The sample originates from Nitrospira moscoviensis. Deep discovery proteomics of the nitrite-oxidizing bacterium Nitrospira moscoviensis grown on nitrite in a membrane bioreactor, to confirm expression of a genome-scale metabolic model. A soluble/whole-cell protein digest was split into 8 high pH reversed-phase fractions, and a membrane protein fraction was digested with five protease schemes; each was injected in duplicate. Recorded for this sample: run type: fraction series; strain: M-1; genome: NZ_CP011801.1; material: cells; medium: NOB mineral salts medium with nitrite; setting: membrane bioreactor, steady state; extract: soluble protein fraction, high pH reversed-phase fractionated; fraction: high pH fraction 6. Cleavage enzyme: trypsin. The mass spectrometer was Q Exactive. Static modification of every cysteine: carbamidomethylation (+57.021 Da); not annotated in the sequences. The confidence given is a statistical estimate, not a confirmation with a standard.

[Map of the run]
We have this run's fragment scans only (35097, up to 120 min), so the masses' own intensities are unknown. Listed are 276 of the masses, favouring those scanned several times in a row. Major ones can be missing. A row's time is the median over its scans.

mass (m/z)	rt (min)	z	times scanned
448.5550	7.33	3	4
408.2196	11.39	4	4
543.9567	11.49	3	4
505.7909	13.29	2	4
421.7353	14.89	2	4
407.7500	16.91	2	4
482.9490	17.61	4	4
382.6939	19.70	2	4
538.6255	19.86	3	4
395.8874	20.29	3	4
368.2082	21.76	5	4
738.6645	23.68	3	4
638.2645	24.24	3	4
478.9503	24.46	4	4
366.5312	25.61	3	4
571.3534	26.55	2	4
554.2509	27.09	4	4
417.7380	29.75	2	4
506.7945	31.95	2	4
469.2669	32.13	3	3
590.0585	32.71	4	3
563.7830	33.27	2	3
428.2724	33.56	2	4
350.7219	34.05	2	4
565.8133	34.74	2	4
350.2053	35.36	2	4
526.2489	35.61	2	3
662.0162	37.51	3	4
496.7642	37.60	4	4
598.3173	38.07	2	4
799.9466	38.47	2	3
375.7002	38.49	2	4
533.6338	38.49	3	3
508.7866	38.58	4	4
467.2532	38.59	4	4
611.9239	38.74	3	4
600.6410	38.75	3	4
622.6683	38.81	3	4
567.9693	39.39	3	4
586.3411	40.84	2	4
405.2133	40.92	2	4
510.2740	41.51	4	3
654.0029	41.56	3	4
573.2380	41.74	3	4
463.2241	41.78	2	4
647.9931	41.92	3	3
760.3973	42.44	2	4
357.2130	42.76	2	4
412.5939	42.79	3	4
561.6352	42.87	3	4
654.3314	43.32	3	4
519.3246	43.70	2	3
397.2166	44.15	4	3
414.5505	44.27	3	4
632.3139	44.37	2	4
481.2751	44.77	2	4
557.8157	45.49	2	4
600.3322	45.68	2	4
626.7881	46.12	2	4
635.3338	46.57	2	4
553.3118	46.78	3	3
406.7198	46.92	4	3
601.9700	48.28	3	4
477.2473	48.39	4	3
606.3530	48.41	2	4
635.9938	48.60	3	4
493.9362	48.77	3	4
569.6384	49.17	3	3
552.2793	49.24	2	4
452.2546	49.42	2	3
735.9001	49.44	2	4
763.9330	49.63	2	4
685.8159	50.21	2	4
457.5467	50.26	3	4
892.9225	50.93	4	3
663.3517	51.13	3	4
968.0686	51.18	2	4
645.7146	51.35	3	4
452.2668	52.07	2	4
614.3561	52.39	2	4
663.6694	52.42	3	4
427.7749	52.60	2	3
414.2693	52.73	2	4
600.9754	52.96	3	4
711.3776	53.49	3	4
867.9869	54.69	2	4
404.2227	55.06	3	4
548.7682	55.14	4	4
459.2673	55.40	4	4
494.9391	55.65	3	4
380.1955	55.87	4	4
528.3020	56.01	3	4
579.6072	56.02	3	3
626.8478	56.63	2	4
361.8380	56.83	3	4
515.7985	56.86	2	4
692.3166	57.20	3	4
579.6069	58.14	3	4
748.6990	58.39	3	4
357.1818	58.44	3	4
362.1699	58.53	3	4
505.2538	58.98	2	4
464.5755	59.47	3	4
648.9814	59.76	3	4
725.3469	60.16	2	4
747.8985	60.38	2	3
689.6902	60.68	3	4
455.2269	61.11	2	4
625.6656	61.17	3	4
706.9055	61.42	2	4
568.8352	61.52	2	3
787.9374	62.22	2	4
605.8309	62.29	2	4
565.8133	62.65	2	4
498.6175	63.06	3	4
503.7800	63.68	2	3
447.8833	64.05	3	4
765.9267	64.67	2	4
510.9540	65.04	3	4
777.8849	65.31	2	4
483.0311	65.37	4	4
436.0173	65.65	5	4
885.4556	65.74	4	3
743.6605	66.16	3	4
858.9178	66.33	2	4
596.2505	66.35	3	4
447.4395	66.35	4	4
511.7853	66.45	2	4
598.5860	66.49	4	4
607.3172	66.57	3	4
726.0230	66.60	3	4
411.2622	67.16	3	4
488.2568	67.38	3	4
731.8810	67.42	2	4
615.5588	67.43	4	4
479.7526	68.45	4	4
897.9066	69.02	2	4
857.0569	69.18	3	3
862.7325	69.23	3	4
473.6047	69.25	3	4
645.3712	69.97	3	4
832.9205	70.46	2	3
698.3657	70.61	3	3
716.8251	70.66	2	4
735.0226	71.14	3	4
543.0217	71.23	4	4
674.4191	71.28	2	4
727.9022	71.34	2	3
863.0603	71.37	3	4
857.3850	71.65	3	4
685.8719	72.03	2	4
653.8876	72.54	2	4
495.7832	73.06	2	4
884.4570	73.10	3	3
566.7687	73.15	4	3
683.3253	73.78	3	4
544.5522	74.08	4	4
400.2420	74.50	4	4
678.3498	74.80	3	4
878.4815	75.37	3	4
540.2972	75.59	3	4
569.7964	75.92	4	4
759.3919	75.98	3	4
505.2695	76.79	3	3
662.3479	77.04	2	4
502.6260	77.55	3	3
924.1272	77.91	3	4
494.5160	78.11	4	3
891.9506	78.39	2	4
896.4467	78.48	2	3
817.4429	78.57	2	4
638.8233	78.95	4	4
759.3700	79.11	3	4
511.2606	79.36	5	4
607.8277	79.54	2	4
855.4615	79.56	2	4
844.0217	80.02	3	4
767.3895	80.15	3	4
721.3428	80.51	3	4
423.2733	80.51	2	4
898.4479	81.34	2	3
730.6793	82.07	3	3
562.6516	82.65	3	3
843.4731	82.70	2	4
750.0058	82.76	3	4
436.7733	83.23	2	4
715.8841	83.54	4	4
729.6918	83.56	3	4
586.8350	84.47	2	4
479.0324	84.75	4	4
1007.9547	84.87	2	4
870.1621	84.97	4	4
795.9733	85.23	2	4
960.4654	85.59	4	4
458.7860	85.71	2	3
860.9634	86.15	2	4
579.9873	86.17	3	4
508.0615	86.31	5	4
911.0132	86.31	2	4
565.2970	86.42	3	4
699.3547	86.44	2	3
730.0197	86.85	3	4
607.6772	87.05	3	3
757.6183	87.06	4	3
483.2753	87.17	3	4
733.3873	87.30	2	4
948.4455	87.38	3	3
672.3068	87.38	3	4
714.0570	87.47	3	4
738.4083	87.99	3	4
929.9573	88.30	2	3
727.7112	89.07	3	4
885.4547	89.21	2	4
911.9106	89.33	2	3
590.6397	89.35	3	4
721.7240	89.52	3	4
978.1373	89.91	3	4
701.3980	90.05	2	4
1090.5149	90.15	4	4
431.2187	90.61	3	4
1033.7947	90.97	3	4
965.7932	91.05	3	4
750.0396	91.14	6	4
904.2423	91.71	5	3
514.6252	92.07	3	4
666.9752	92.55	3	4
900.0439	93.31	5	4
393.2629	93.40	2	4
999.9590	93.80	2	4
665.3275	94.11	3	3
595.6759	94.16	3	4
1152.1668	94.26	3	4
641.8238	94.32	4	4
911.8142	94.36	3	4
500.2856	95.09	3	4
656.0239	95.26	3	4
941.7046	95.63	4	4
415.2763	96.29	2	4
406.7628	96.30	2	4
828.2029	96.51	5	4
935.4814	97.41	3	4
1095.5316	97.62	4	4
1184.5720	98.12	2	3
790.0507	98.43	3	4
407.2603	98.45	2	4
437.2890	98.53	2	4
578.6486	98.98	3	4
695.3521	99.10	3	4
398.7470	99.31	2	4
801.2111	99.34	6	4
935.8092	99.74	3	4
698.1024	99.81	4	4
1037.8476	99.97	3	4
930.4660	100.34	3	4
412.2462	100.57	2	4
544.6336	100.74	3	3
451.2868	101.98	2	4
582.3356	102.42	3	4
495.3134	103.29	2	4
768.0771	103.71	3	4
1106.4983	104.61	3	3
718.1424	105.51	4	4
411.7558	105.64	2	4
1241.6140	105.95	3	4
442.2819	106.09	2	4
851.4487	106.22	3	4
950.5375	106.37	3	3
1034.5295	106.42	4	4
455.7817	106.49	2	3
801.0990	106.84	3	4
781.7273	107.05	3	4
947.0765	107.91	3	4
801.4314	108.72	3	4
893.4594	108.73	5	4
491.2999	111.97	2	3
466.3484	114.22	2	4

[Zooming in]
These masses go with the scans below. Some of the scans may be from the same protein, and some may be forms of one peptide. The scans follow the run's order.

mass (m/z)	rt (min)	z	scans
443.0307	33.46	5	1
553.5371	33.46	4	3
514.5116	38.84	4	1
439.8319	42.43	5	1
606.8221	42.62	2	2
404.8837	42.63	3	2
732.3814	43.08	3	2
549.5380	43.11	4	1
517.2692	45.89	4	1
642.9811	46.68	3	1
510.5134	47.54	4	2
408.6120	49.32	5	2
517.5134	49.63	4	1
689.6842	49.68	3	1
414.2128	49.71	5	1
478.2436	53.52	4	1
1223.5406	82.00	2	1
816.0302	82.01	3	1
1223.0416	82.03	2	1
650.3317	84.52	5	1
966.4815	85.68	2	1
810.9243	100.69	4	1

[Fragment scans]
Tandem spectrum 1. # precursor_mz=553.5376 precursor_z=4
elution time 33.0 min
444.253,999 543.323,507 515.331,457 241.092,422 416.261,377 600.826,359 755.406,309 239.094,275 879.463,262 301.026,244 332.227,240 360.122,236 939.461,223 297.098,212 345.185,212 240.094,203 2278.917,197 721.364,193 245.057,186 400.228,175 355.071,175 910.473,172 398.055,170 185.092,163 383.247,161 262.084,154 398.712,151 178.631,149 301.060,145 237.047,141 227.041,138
Candidates, best first: {"RSTVVPDM(ox)IGHTFAVHN(deam)GKK": "80%"}
Protein: Small ribosomal subunit protein uS19 (rpsS, A0A0K2G9L0), if the peptide is right
Identified fragments: 332.227: y3, 345.185: b3, 360.122: internal PDM(ox), 416.261: a4, 444.253: b4, 515.331: a5, 543.323: b5, 755.406: b7

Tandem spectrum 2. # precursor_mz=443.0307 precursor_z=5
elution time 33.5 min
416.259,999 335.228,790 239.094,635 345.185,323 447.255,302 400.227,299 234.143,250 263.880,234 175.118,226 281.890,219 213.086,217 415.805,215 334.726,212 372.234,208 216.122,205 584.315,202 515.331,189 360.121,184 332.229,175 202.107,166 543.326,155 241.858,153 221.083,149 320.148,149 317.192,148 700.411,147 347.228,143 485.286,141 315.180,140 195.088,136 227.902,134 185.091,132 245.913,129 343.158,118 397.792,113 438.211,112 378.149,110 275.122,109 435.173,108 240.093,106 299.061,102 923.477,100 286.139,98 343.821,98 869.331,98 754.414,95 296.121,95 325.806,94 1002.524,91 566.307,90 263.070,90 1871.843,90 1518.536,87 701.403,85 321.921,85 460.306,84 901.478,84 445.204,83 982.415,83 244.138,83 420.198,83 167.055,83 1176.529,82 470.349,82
Candidates, best first: {"RSTVVPDM(ox)IGHTFAVHN(deam)GKK": "90%"}
Protein: Small ribosomal subunit protein uS19 (rpsS, A0A0K2G9L0)
Identified fragments: 244.138: b2, 317.192: a3, 332.229: y3, 345.185: b3, 447.255: y4, 543.326: b5, 584.315: y5, 754.414: y7, 901.478: y8, 1002.524: y9

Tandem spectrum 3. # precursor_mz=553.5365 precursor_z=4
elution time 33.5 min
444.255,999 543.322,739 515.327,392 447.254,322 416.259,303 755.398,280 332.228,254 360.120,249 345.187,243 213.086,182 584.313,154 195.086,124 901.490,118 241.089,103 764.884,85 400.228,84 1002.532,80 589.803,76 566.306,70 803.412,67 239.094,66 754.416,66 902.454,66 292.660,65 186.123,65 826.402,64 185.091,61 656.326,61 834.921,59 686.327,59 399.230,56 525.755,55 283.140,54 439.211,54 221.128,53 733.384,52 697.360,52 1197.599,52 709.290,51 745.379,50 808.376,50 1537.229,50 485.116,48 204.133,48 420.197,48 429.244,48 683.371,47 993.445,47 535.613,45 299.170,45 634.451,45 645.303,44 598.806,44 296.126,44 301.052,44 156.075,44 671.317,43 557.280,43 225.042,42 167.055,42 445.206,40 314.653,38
Same neutral mass as scan 2, at another charge and at about the same time. Recurring here: scan 2's b3, b5, y3, y4, y5, y7, y8 and y9.
Candidates, best first: {"RSTVVPDM(ox)IGHTFAVHN(deam)GKK": "98%"}
Protein: Small ribosomal subunit protein uS19 (rpsS, A0A0K2G9L0)
Identified fragments: 185.091: internal PD-CO, 186.123: internal GK, 195.086: internal GH, 213.086: internal PD, 292.660: y5^2+, 332.228: y3, 345.187: b3, 360.120: internal PDM(ox), 416.259: a4, 429.244: y4-H2O, 444.255: b4, 447.254: y4, 515.327: a5, 543.322: b5, 584.313: y5, 589.803: y11-H2O^2+, 598.806: y11^2+, 754.416: y7, 755.398: b7, 764.884: b14^2+, 826.402: y15-NH3^2+, 901.490: y8, 1002.532: y9

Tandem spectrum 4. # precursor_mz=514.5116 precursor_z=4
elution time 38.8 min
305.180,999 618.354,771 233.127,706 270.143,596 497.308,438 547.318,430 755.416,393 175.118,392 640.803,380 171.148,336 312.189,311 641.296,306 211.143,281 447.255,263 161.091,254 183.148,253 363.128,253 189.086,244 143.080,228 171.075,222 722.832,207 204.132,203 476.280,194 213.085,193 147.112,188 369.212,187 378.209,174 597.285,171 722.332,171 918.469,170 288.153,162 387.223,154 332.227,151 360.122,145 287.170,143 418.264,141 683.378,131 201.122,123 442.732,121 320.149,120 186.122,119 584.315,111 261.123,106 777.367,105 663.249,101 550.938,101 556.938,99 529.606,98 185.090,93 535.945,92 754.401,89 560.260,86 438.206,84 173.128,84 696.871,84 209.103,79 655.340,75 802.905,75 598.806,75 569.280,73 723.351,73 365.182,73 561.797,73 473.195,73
Against scan 3, this peptide measures about 156.10 Da lighter. Recurring here: scan 3's y3, y4, y5 and y11^2+. Shifted by that mass: that scan's b3 to 189.086 (b2 here), b4 to 288.153 (b3 here), b5 to 387.223 (b4 here).
Candidates, best first: {"STVVPDM(ox)IGHTFAVHN(deam)GKK": "95%"}
Protein: Small ribosomal subunit protein uS19 (rpsS, A0A0K2G9L0)
Identified fragments: 147.112: y1, 161.091: a2, 171.075: b2-H2O, 189.086: b2, 270.143: b3-H2O, 288.153: b3, 332.227: y3, 360.122: internal PDM(ox), 369.212: b4-H2O, 387.223: b4, 438.206: internal HN(deam)GK, 442.732: y8-NH3^2+, 447.255: y4, 556.938: y15^3+, 584.315: y5, 598.806: y11^2+, 655.340: y12^2+, 683.378: y6, 777.367: y14-H2O^2+

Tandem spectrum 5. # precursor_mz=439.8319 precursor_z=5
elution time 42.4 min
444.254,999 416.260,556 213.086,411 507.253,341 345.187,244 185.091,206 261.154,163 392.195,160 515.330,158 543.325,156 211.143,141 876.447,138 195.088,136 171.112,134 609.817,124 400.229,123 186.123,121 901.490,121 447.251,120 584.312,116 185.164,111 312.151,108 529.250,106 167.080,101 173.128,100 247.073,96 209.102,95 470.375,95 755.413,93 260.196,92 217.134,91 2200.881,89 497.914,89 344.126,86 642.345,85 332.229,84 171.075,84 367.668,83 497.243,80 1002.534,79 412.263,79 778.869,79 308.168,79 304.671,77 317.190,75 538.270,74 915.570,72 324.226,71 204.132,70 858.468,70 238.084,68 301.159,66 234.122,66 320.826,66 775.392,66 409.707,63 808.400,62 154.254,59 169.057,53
Relative to scan 3, this peptide measures about 15.99 Da lighter. Shared peaks include scan 3's b4, b5, b7, y3, y4, y5, y8 and y9.
Candidates, best first: {"RSTVVPDMIGHTFAVHN(deam)GKK": "90%"}
Protein: Small ribosomal subunit protein uS19 (rpsS, A0A0K2G9L0)
Identified fragments: 317.190: a3, 332.229: y3, 344.126: internal PDM, 345.187: b3, 416.260: a4, 444.254: b4, 447.251: y4, 515.330: a5, 543.325: b5, 584.312: y5, 755.413: b7, 876.447: y16^2+, 901.490: y8, 1002.534: y9

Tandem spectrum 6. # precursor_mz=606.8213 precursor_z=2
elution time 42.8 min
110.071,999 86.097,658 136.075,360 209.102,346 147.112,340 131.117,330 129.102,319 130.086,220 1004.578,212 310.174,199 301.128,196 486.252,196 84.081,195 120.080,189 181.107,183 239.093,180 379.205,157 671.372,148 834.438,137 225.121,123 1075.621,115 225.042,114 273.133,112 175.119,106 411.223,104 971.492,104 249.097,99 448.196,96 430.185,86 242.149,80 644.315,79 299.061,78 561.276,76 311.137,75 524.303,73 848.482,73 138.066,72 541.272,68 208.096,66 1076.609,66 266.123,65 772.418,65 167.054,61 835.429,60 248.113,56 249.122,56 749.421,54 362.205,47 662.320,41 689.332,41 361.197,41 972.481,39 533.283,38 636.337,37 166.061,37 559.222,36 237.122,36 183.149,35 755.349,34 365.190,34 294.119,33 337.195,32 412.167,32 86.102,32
Candidates, best first: {"LQHYFLTYK": "99%"}
Protein: inorganic diphosphatase (ppa, A0A0K2GBL8)
Identified fragments: 84.081: immonium K-NH3, 86.097: immonium L/I, 110.071: immonium H, 120.080: immonium F, 129.102: y1-H2O, 130.086: y1-NH3, 136.075: immonium Y, 147.112: y1, 225.121: b2-NH3, 242.149: b2, 273.133: internal HY-CO, 301.128: internal HY, 310.174: y2, 311.137: internal YF, 361.197: b3-H2O, 362.205: internal FLT, 379.205: b3, 411.223: y3, 448.196: internal HYF, 486.252: y7^2+, 524.303: y4, 541.272: y8-H2O^2+, 561.276: internal HYFL, 671.372: y5, 689.332: b5, 834.438: y6, 971.492: y7
Looks chimeric with: HAGVVLNLAYR (2+), giving 175.119: y1, 209.102: b2, 266.123: b3, 365.190: b4, 749.421: y6, 1004.578: y9, 1075.621: y10

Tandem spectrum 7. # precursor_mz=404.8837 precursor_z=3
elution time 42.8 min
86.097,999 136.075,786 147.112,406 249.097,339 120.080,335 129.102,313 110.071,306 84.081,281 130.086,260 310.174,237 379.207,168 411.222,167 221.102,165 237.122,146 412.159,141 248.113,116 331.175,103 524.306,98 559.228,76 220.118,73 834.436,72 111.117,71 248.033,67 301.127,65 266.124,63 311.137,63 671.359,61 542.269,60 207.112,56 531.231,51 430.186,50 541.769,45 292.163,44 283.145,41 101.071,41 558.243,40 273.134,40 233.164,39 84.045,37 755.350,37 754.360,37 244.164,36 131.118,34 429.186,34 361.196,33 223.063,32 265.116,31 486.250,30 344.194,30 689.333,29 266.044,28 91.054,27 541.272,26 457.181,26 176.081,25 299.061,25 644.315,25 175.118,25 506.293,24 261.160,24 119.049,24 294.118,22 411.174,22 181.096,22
Same neutral mass as scan 6, at another charge and at about the same time. The peaks in common include scan 6's b3, b5, y1, y2, y3, y4, y6 and y7^2+.
Candidates, best first: {"LQHYFLTYK": "99%"}
Protein: inorganic diphosphatase (ppa, A0A0K2GBL8)
Identified fragments: 84.045: immonium Q-NH3, 84.081: immonium K-NH3, 86.097: immonium L/I, 101.071: immonium Q, 110.071: immonium H, 120.080: immonium F, 129.102: y1-H2O, 130.086: y1-NH3, 136.075: immonium Y, 147.112: y1, 233.164: internal FL-CO, 237.122: internal TY-CO, 261.160: internal FL, 265.116: internal TY, 266.124: internal QH, 273.134: internal HY-CO, 283.145: internal YF-CO, 292.163: y2-H2O, 301.127: internal HY, 310.174: y2, 311.137: internal YF, 361.196: b3-H2O, 379.207: b3, 411.222: y3, 429.186: internal QHY, 486.250: y7^2+, 506.293: y4-H2O, 524.306: y4, 541.272: y8-H2O^2+, 541.769: y8-NH3^2+, 542.269: b4, 689.333: b5, 834.436: y6

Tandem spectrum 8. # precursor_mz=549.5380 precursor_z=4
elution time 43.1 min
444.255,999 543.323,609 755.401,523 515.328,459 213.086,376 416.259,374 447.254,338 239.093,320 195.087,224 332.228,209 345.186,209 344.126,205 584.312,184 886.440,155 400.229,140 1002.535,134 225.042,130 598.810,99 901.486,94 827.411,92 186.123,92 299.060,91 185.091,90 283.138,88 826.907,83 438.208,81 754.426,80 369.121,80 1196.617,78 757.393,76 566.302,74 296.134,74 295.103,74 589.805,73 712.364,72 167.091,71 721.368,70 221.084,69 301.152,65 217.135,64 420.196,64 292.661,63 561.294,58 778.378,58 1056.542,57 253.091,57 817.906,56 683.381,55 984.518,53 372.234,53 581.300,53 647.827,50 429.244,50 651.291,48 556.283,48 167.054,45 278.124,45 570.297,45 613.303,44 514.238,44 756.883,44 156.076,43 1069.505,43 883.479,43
Same neutral mass as scan 5, in a different charge state. Recurring here: that scan's b4, b5, b7, y3, y4, y5, y8 and y9.
Candidates, best first: {"RSTVVPDMIGHTFAVHN(deam)GKK": "99%"}
Protein: Small ribosomal subunit protein uS19 (rpsS, A0A0K2G9L0)
Identified fragments: 167.091: internal GH-CO, 185.091: internal PD-CO, 186.123: internal GK, 195.087: internal GH, 213.086: internal PD, 253.091: internal HN(deam), 278.124: internal GHT-H2O, 292.661: y5^2+, 296.134: internal GHT, 301.152: internal N(deam)GK, 332.228: y3, 344.126: internal PDM, 345.186: b3, 416.259: a4, 429.244: y4-H2O, 438.208: internal HN(deam)GK, 444.255: b4, 447.254: y4, 515.328: a5, 543.323: b5, 561.294: y10-H2O^2+, 570.297: y10^2+, 584.312: y5, 589.805: y11-H2O^2+, 598.810: y11^2+, 647.827: b12^2+, 651.291: internal PDMIGH, 683.381: y6, 712.364: b13-H2O^2+, 721.368: b13^2+, 754.426: y7, 755.401: b7, 756.883: b14^2+, 778.378: y14^2+, 817.906: y15-H2O^2+, 826.907: y15^2+, 827.411: y15^2+ isotope, 886.440: b8, 901.486: y8, 984.518: y9-H2O, 1002.535: y9, 1056.542: b10, 1196.617: y11

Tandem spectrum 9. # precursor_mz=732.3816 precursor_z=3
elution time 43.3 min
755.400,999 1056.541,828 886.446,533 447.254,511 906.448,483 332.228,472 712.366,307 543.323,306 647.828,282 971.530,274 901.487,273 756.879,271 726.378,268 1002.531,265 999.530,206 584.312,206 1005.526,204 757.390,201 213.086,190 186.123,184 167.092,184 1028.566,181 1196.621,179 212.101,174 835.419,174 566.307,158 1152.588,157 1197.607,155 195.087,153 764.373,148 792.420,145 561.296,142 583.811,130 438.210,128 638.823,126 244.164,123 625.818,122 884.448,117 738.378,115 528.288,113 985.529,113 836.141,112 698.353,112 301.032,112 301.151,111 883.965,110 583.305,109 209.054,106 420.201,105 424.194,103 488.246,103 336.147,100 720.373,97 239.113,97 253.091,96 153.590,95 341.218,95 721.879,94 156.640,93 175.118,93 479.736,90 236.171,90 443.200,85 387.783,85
The same neutral mass as scan 8, in a different charge state and at about the same time. Recurring here: scan 8's b12^2+, b14^2+, y3, y4, y5, y8, y9 and y11.
Candidates, best first: {"RSTVVPDMIGHTFAVHN(deam)GKK": "98%"}
Protein: Small ribosomal subunit protein uS19 (rpsS, A0A0K2G9L0)
Identified fragments: 167.092: internal GH-CO, 186.123: internal GK, 195.087: internal GH, 213.086: internal PD, 239.113: internal HT, 253.091: internal HN(deam), 301.151: internal N(deam)GK, 332.228: y3, 438.210: internal HN(deam)GK, 443.200: internal GHTF, 447.254: y4, 543.323: b5, 561.296: y10-H2O^2+, 584.312: y5, 638.823: b12-H2O^2+, 647.828: b12^2+, 712.366: b13-H2O^2+, 726.378: prec-H2O^3+, 738.378: b7-NH3, 755.400: b7, 756.879: b14^2+, 884.448: y8-NH3, 886.446: b8, 901.487: y8, 971.530: a9, 999.530: b9, 1002.531: y9, 1056.541: b10, 1196.621: y11

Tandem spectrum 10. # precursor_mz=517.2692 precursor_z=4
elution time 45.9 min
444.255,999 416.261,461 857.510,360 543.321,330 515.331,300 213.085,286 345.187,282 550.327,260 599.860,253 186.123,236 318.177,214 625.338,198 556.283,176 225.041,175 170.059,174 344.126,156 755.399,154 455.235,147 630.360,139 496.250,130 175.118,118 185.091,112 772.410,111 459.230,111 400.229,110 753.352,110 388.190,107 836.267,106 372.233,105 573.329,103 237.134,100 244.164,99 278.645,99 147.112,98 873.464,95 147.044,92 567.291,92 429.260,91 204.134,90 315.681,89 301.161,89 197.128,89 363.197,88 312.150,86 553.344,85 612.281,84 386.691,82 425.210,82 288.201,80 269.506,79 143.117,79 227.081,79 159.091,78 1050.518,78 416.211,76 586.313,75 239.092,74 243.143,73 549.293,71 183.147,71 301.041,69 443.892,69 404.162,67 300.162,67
Against scan 8, the neutral mass is about 129.08 Da lighter. Shared peaks include that scan's b3, b4, b5 and b7. Shifted by that mass: that scan's y4 to 318.177 (y3 here), y5 to 455.235 (y4 here), y7 to 625.338 (y6 here), y8 to 772.410 (y7 here), y9 to 873.464 (y8 here).
Candidates, best first: {"RSTVVPDMIGHTFAVHNGK": "99%"}
Protein: Small ribosomal subunit protein uS19 (rpsS, A0A0K2G9L0)
Identified fragments: 147.112: y1, 186.123: y2-H2O, 204.134: y2, 318.177: y3, 344.126: internal PDM, 345.187: b3, 416.261: a4, 444.255: b4, 455.235: y4, 515.331: a5, 543.321: b5, 625.338: y6, 755.399: b7, 772.410: y7, 873.464: y8, 1050.518: y10-NH3

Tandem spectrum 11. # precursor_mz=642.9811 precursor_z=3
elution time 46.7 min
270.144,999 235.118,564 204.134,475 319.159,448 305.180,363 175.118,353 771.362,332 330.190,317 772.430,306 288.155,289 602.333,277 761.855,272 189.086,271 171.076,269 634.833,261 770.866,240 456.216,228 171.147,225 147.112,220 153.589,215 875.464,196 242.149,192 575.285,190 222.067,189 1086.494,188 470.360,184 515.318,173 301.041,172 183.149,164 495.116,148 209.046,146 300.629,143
Compared with scan 4, the neutral mass is about 128.10 Da lighter. The peaks in common include that scan's b2, b3 and y1. Moved by the same mass: scan 4's y3 to 204.134 (y2 here), y4 to 319.159 (y3 here), y5 to 456.216 (y4 here).
Candidates, best first: {"STVVPDM(ox)IGHTFAVHN(deam)GK": "90%"}
Protein: Small ribosomal subunit protein uS19 (rpsS, A0A0K2G9L0)
Identified fragments: 147.112: y1, 171.076: b2-H2O, 189.086: b2, 204.134: y2, 270.144: b3-H2O, 288.155: b3, 319.159: y3, 456.216: y4, 761.855: y14-H2O^2+, 770.866: y14^2+, 771.362: y14^2+ isotope

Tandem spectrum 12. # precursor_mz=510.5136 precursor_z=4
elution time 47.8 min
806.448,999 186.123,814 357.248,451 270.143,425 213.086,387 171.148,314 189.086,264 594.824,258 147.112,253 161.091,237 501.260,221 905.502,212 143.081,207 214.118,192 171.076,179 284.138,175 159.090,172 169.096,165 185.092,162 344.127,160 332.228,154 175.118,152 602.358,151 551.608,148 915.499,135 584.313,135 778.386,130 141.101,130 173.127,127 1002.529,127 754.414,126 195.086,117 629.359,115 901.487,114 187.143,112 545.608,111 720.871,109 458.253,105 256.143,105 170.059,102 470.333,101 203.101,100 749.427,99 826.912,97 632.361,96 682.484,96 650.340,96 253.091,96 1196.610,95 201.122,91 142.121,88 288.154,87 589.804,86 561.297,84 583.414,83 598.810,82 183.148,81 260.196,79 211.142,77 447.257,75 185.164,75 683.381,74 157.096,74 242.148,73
Compared with scan 4, this peptide measures about 15.99 Da lighter. Shared peaks include that scan's b2, b3, y1, y3, y4, y5, y6 and y11^2+. Shifted by that mass, divided by the ion's charge: that scan's y15^3+ to 551.608.
Candidates, best first: {"STVVPDMIGHTFAVHN(deam)GKK": "99%"}
Protein: Small ribosomal subunit protein uS19 (rpsS, A0A0K2G9L0)
Identified fragments: 147.112: y1, 161.091: a2, 171.076: b2-H2O, 189.086: b2, 270.143: b3-H2O, 288.154: b3, 332.228: y3, 344.127: internal PDM, 447.257: y4, 551.608: y15^3+, 561.297: y10-H2O^2+, 584.313: y5, 589.804: y11-H2O^2+, 598.810: y11^2+, 683.381: y6, 720.871: y13^2+, 754.414: y7, 778.386: y14^2+, 826.912: y15^2+, 901.487: y8, 1002.529: y9, 1196.610: y11

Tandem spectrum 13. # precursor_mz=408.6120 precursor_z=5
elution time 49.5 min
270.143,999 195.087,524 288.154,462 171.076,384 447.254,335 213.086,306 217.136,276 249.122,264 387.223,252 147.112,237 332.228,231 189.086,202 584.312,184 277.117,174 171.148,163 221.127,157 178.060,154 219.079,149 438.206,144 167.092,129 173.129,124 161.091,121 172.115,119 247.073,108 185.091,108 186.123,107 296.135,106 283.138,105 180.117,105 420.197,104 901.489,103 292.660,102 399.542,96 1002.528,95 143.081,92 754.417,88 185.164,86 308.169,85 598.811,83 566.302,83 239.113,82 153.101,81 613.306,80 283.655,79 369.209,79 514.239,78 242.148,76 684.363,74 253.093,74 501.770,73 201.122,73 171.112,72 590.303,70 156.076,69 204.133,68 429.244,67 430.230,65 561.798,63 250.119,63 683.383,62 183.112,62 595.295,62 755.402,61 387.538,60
The same neutral mass as scan 12, at another charge, but 2 min later. Shared peaks include that scan's y3, y4, y5, y6, y7, y8, y9 and y11^2+.
Candidates, best first: {"STVVPDMIGHTFAVHN(deam)GKK": "99%"}
Protein: Small ribosomal subunit protein uS19 (rpsS, A0A0K2G9L0)
Identified fragments: 147.112: y1, 161.091: a2, 167.092: internal GH-CO, 171.076: b2-H2O, 171.112: internal IG, 173.129: internal TV-CO, 183.112: internal TV-H2O, 185.091: internal PD-CO, 186.123: internal GK, 189.086: b2, 195.087: internal GH, 201.122: internal TV, 213.086: internal PD, 219.079: internal DM-CO, 221.127: internal TF-CO, 239.113: internal HT, 247.073: internal DM, 249.122: internal TF, 253.093: internal HN(deam), 270.143: b3-H2O, 288.154: b3, 292.660: y5^2+, 296.135: internal GHT, 308.169: internal IGH, 332.228: y3, 369.209: b4-H2O, 387.223: b4, 399.542: y11^3+, 429.244: y4-H2O, 430.230: y4-NH3, 438.206: internal HN(deam)GK, 447.254: y4, 501.770: y9^2+, 584.312: y5, 590.303: y11-NH3^2+, 598.811: y11^2+, 683.383: y6, 754.417: y7, 901.489: y8, 1002.528: y9

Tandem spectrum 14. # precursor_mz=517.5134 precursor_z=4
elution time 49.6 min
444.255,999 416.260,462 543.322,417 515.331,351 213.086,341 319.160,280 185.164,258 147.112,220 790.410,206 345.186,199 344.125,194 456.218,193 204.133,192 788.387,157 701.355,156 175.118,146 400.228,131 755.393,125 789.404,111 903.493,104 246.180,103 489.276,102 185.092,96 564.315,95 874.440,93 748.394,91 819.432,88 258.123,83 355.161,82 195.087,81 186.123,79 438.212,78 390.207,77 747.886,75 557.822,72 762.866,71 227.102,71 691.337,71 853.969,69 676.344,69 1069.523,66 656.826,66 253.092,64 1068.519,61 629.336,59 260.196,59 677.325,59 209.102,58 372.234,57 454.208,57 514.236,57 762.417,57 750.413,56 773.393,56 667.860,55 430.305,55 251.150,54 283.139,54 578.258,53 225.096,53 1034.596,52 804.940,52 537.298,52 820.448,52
Relative to scan 10, this peptide measures about 0.98 Da heavier. Shared peaks include that scan's b3, b4, b5, y1 and y2. Moved by the same mass: that scan's y3 to 319.160, y4 to 456.218, y7 to 773.393, y8 to 874.440.
Candidates, best first: {"RSTVVPDMIGHTFAVHN(deam)GK": "99%"}
Protein: Small ribosomal subunit protein uS19 (rpsS, A0A0K2G9L0)
Identified fragments: 147.112: y1, 186.123: y2-H2O, 204.133: y2, 319.160: y3, 344.125: internal PDM, 345.186: b3, 416.260: a4, 444.255: b4, 456.218: y4, 515.331: a5, 543.322: b5, 656.826: y12^2+, 762.866: y14^2+, 773.393: y7, 874.440: y8, 1068.519: y10, 1069.523: y10 isotope

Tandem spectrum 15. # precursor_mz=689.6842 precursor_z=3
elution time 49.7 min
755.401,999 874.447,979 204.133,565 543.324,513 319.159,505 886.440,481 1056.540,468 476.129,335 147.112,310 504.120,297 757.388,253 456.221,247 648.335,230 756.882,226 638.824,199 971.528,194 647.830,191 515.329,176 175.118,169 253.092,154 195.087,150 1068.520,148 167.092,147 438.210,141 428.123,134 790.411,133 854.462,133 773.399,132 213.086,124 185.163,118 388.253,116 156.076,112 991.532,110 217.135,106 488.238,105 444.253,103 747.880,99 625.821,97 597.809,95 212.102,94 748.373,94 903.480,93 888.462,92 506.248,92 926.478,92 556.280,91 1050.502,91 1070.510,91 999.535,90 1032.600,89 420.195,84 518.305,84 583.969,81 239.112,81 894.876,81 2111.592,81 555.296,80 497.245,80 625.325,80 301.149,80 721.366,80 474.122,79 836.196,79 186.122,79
Same neutral mass as scan 14, at another charge and at about the same time. The peaks in common include scan 14's b5, y1, y2, y3, y4, y7, y8 and y10.
Candidates, best first: {"RSTVVPDMIGHTFAVHN(deam)GK": "99%"}
Protein: Small ribosomal subunit protein uS19 (rpsS, A0A0K2G9L0)
Identified fragments: 147.112: y1, 167.092: internal GH-CO, 186.122: y2-H2O, 195.087: internal GH, 204.133: y2, 213.086: internal PD, 239.112: internal HT, 253.092: internal HN(deam), 301.149: y3-H2O, 319.159: y3, 438.210: y4-H2O, 444.253: b4, 456.221: y4, 497.245: y9-H2O^2+, 506.248: y9^2+, 515.329: a5, 543.324: b5, 555.296: y5, 638.824: b12-H2O^2+, 647.830: b12^2+, 648.335: b12^2+ isotope, 721.366: b13^2+, 747.880: b14-H2O^2+, 748.373: b14-NH3^2+, 755.401: b7, 756.882: b14^2+, 757.388: b14^2+ isotope, 773.399: y7, 874.447: y8, 886.440: b8, 971.528: a9, 999.535: b9, 1050.502: y10-H2O, 1056.540: b10, 1068.520: y10

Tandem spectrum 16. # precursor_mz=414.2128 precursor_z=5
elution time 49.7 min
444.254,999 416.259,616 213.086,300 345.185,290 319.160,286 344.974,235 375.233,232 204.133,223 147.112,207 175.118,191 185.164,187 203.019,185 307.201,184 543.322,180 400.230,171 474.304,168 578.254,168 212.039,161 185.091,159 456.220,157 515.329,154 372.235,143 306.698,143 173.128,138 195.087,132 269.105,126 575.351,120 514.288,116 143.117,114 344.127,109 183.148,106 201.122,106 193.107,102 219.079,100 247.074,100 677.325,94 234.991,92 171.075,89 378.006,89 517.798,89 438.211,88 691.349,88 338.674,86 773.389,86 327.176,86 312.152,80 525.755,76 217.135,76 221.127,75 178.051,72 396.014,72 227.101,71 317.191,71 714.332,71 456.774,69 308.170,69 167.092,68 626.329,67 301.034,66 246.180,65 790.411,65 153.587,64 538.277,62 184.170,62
Same neutral mass as scan 14, at another charge and at about the same time. Shared peaks include scan 14's b3, b4, b5, y1, y2, y3, y4 and y7.
Candidates, best first: {"RSTVVPDMIGHTFAVHN(deam)GK": "99%"}
Protein: Small ribosomal subunit protein uS19 (rpsS, A0A0K2G9L0)
Identified fragments: 147.112: y1, 204.133: y2, 308.170: internal IGH, 312.152: internal VPD, 317.191: a3, 319.160: y3, 327.176: b3-H2O, 344.127: internal PDM, 345.185: b3, 416.259: a4, 444.254: b4, 456.220: y4, 515.329: a5, 525.755: y10-H2O^2+, 543.322: b5, 714.332: y13^2+, 773.389: y7

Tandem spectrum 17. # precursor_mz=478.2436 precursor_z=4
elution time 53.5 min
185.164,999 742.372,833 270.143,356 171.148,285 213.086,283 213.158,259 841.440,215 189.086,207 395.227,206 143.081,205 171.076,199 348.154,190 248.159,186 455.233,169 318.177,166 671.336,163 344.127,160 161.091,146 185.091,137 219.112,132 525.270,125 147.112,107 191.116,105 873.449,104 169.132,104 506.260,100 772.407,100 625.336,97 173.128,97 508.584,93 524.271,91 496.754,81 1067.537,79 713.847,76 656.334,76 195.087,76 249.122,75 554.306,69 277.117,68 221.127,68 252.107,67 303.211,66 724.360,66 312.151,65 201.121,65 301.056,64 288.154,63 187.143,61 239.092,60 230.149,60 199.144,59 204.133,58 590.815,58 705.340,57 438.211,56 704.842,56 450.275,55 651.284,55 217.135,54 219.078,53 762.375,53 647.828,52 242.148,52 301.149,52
Compared with scan 10, the neutral mass is about 156.10 Da lighter. The peaks in common include scan 10's y1, y2, y3, y4, y6, y7 and y8. Moved by the same mass: scan 10's b3 to 189.086 (b2 here), b4 to 288.154 (b3 here).
Candidates, best first: {"STVVPDMIGHTFAVHNGK": "99%"}
Protein: Small ribosomal subunit protein uS19 (rpsS, A0A0K2G9L0)
Identified fragments: 147.112: y1, 161.091: a2, 171.076: b2-H2O, 189.086: b2, 204.133: y2, 270.143: b3-H2O, 288.154: b3, 301.149: y3-NH3, 318.177: y3, 344.127: internal PDM, 438.211: y4-NH3, 455.233: y4, 496.754: y9-H2O^2+, 508.584: y14^3+, 525.270: y10-H2O^2+, 554.306: y5, 590.815: y11^2+, 625.336: y6, 647.828: y12-NH3^2+, 656.334: y12^2+, 704.842: y13-H2O^2+, 705.340: y13-NH3^2+, 713.847: y13^2+, 762.375: y14^2+, 772.407: y7, 873.449: y8, 1067.537: y10

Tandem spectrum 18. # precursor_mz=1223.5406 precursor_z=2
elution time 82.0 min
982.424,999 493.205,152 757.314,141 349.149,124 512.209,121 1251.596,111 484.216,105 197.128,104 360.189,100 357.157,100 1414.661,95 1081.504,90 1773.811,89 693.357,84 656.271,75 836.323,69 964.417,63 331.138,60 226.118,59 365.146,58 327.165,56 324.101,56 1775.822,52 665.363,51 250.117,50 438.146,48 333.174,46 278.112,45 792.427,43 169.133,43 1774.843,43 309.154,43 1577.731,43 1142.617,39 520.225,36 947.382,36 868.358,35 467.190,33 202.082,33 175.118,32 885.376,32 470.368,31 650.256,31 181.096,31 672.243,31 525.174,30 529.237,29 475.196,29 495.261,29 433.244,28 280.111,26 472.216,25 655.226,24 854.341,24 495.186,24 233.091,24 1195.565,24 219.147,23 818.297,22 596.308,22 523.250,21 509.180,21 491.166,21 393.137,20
Candidates, best first: {"FSNYCPVYYGLVPQTYCGEK selected as M+1": "99%"}
Protein: inorganic diphosphatase (ppa, A0A0K2GBL8)
Identified fragments: 169.133: internal PV-CO, 197.128: internal PV, 202.082: internal SN, 226.118: internal PQ, 250.117: internal NY-CO, 278.112: internal NY, 309.154: internal PQT-H2O, 324.101: internal YC, 327.165: internal PQT, 331.138: b3-H2O, 333.174: y3, 349.149: b3, 357.157: internal CPV, 360.189: internal PVY, 365.146: internal SNY, 433.244: internal YGLV, 438.146: internal NYC, 475.196: y4-H2O, 484.216: a4, 493.205: y4, 495.186: b4-NH3, 512.209: b4, 523.250: internal PVYY, 525.174: internal SNYC, 650.256: internal PQTYC, 655.226: b5-NH3, 656.271: y5, 672.243: b5, 693.357: internal PVYYGL, 757.314: y6, 868.358: b7, 885.376: y7, 964.417: y8-H2O, 982.424: y8, 1081.504: y9, 1251.596: y11, 1414.661: y12, 1577.731: y13

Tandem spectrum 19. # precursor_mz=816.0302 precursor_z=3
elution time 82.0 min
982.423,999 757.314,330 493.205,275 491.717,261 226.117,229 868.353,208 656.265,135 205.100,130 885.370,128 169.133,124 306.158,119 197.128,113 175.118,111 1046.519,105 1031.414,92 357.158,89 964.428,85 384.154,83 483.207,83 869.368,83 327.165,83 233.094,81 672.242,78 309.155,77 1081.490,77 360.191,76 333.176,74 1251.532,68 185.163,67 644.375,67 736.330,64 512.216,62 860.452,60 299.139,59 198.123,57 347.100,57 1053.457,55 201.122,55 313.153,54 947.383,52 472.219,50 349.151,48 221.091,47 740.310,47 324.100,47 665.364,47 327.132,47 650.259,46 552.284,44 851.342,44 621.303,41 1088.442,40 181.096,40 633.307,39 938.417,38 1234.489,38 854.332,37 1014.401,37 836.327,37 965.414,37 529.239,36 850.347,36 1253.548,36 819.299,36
Candidates, best first: {"FSNYCPVYYGLVPQTYCGEK selected as M+1": "99%"}
Protein: inorganic diphosphatase (ppa, A0A0K2GBL8)
Identified fragments: 169.133: internal PV-CO, 197.128: internal PV, 198.123: internal PQ-CO, 221.091: internal YG, 226.117: internal PQ, 299.139: internal YY-CO, 309.155: internal PQT-H2O, 324.100: internal YC, 327.132: internal YY, 327.165: internal PQT, 333.176: y3, 347.100: internal CGE, 349.151: b3, 357.158: internal CPV, 360.191: internal PVY, 384.154: internal YYG, 483.207: y8-NH3^2+, 491.717: y8^2+, 493.205: y4, 512.216: b4, 650.259: internal PQTYC, 656.265: y5, 672.242: b5, 757.314: y6, 850.347: b7-H2O, 851.342: b7-NH3, 868.353: b7, 885.370: y7, 964.428: y8-H2O, 982.423: y8, 1014.401: b8-NH3, 1031.414: b8, 1081.490: y9, 1234.489: b10-NH3

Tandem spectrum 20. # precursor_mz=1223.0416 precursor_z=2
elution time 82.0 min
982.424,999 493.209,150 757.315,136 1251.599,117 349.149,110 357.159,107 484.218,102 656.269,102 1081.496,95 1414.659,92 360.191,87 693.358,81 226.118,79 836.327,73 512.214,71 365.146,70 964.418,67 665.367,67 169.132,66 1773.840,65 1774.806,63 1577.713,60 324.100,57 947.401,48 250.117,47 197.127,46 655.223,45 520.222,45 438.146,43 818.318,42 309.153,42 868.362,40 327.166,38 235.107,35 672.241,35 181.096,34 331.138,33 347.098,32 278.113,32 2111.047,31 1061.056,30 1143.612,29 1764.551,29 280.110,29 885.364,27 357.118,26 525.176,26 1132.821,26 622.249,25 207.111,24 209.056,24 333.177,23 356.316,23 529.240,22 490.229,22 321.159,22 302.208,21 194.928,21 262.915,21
Candidates, best first: {"FSNYCPVYYGLVPQTYCGEK": "99%"}
Protein: inorganic diphosphatase (ppa, A0A0K2GBL8)
Identified fragments: 169.132: internal PV-CO, 197.127: internal PV, 207.111: a2, 226.118: internal PQ, 235.107: b2, 250.117: internal NY-CO, 278.113: internal NY, 309.153: internal PQT-H2O, 324.100: internal YC, 327.166: internal PQT, 331.138: b3-H2O, 333.177: y3, 347.098: internal CGE, 349.149: b3, 357.159: internal CPV, 360.191: internal PVY, 365.146: internal SNY, 484.218: a4, 490.229: internal PQTY, 493.209: y4, 512.214: b4, 520.222: internal YCPV, 525.176: internal SNYC, 656.269: y5, 672.241: b5, 693.358: internal PVYYGL, 757.315: y6, 868.362: b7, 964.418: y8-H2O, 982.424: y8, 1081.496: y9, 1251.599: y11, 1414.659: y12, 1577.713: y13, 1773.840: y15

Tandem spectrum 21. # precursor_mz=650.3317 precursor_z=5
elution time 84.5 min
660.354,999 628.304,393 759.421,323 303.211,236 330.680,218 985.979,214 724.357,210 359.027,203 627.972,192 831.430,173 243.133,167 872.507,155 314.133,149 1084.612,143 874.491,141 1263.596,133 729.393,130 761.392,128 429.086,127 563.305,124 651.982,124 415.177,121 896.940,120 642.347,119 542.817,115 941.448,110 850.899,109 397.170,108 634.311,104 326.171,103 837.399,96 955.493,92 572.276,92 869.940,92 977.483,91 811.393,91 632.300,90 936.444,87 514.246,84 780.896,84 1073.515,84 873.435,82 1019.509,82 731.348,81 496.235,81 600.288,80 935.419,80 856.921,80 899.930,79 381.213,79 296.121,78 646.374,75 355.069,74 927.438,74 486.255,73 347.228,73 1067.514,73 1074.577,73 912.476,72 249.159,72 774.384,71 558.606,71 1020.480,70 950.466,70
Candidates, best first: {"AHPWHGVSMGDKAPDIVTAYIEIVPTDTVK": "90%"}
Protein: inorganic diphosphatase (ppa, A0A0K2GBL8)
Identified fragments: 296.121: internal PTD-H2O, 314.133: internal PTD, 326.171: internal PDI, 330.680: y6^2+, 347.228: y3, 514.246: internal PTDTV, 563.305: y5, 600.288: b17^3+, 642.347: y6-H2O, 660.354: y6, 759.421: y7, 872.507: y8, 899.930: b17^2+, 941.448: b18-H2O^2+, 950.466: b18^2+, 985.979: b19^2+, 1067.514: b20^2+

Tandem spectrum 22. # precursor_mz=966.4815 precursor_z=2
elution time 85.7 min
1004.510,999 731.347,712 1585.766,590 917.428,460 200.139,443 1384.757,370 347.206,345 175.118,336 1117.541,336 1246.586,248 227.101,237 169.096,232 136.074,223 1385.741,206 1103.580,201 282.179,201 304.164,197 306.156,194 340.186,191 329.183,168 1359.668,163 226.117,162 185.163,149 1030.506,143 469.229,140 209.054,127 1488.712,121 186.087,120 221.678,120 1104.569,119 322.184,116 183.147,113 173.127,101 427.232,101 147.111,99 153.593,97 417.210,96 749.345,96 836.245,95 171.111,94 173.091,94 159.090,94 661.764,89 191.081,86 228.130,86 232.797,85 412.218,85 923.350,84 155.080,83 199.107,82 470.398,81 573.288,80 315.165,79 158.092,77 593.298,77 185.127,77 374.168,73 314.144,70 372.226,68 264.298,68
Candidates, best first: {"AKFPELESLWPAGMAER": "99%"}
Protein: inorganic diphosphatase (ppa, A0A0K2GBL8)
Identified fragments: 158.092: y1-NH3, 159.090: immonium W, 169.096: internal PA, 175.118: y1, 199.107: internal PE-CO, 200.139: b2, 226.117: internal PAG, 227.101: internal PE, 304.164: y2, 340.186: internal PEL, 347.206: b3, 374.168: internal FPE, 427.232: b4-NH3, 469.229: internal PELE, 731.347: y7, 917.428: y8, 1030.506: y9, 1117.541: y10, 1246.586: y11, 1359.668: y12, 1488.712: y13, 1585.766: y14

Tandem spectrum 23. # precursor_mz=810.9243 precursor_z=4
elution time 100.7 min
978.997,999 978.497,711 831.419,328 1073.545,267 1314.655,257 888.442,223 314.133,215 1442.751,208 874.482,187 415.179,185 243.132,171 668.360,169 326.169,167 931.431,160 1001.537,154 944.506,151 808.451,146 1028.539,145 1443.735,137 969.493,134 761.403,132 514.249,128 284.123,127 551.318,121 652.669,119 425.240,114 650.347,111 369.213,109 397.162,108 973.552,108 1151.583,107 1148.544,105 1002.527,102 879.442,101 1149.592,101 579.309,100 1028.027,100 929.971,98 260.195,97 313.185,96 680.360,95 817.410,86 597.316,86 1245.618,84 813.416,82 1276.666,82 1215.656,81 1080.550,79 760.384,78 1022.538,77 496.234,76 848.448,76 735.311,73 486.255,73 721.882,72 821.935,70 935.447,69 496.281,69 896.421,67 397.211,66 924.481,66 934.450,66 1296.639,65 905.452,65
Candidates, best first: {"APDIVTAYIEIVPTDTVKYEVDKESGFLK": "99%"}
Protein: inorganic diphosphatase (ppa, A0A0K2GBL8)
Identified fragments: 243.132: internal IE, 260.195: y2, 284.123: b3, 314.133: internal PTD, 326.169: internal PDI, 369.213: a4, 397.211: b4, 415.179: internal PTDT, 425.240: internal PDIV, 496.281: b5, 514.249: internal PTDTV, 551.318: y5, 579.309: b6-H2O, 597.316: b6, 650.347: b7-H2O, 652.669: y17^3+, 668.360: b7, 680.360: y6, 721.882: y12^2+, 808.451: y7, 813.416: b8-H2O, 821.935: y14^2+, 831.419: b8, 879.442: y15^2+, 929.971: y16^2+, 944.506: b9, 969.493: y17-H2O^2+, 978.497: y17^2+, 978.997: y17^2+ isotope, 1022.538: y9, 1028.027: y18^2+, 1073.545: b10, 1151.583: y10, 1296.639: y11-H2O, 1314.655: y11, 1442.751: y12

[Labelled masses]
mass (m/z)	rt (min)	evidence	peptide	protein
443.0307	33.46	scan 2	RSTVVPDM(ox)IGHTFAVHN(deam)GKK	rpsS
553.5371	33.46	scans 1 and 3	RSTVVPDM(ox)IGHTFAVHN(deam)GKK	rpsS
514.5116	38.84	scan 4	STVVPDM(ox)IGHTFAVHN(deam)GKK	rpsS
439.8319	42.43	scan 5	RSTVVPDMIGHTFAVHN(deam)GKK	rpsS
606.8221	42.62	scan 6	LQHYFLTYK	ppa
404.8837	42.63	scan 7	LQHYFLTYK	ppa
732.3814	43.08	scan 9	RSTVVPDMIGHTFAVHN(deam)GKK	rpsS
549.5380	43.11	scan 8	RSTVVPDMIGHTFAVHN(deam)GKK	rpsS
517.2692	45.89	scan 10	RSTVVPDMIGHTFAVHNGK	rpsS
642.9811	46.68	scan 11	STVVPDM(ox)IGHTFAVHN(deam)GK	rpsS
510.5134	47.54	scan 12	STVVPDMIGHTFAVHN(deam)GKK	rpsS
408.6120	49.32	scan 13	STVVPDMIGHTFAVHN(deam)GKK	rpsS
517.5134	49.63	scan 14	RSTVVPDMIGHTFAVHN(deam)GK	rpsS
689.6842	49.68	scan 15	RSTVVPDMIGHTFAVHN(deam)GK	rpsS
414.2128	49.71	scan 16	RSTVVPDMIGHTFAVHN(deam)GK	rpsS
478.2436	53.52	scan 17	STVVPDMIGHTFAVHNGK	rpsS
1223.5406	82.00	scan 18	FSNYCPVYYGLVPQTYCGEK selected as M+1	ppa
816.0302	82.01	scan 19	FSNYCPVYYGLVPQTYCGEK selected as M+1	ppa
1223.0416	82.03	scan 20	FSNYCPVYYGLVPQTYCGEK	ppa
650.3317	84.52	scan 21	AHPWHGVSMGDKAPDIVTAYIEIVPTDTVK	ppa
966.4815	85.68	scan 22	AKFPELESLWPAGMAER	ppa
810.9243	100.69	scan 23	APDIVTAYIEIVPTDTVKYEVDKESGFLK	ppa

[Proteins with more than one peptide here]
- Scans 2, 3, 4, 5, 8, 9, 10, 11, 12, 13, 14, 15, 16 and 17: 4 peptides of Small ribosomal subunit protein uS19 (rpsS, A0A0K2G9L0). These scans cover residues 37-56 of its 95 residues. Scan 1 may belong here too.
- Scans 6, 7, 18, 19, 20, 21, 22 and 23: 5 peptides of inorganic diphosphatase (ppa, A0A0K2GBL8). These scans cover residues 19-59, 66-85, 170-178 and 212-228 of its 228 residues.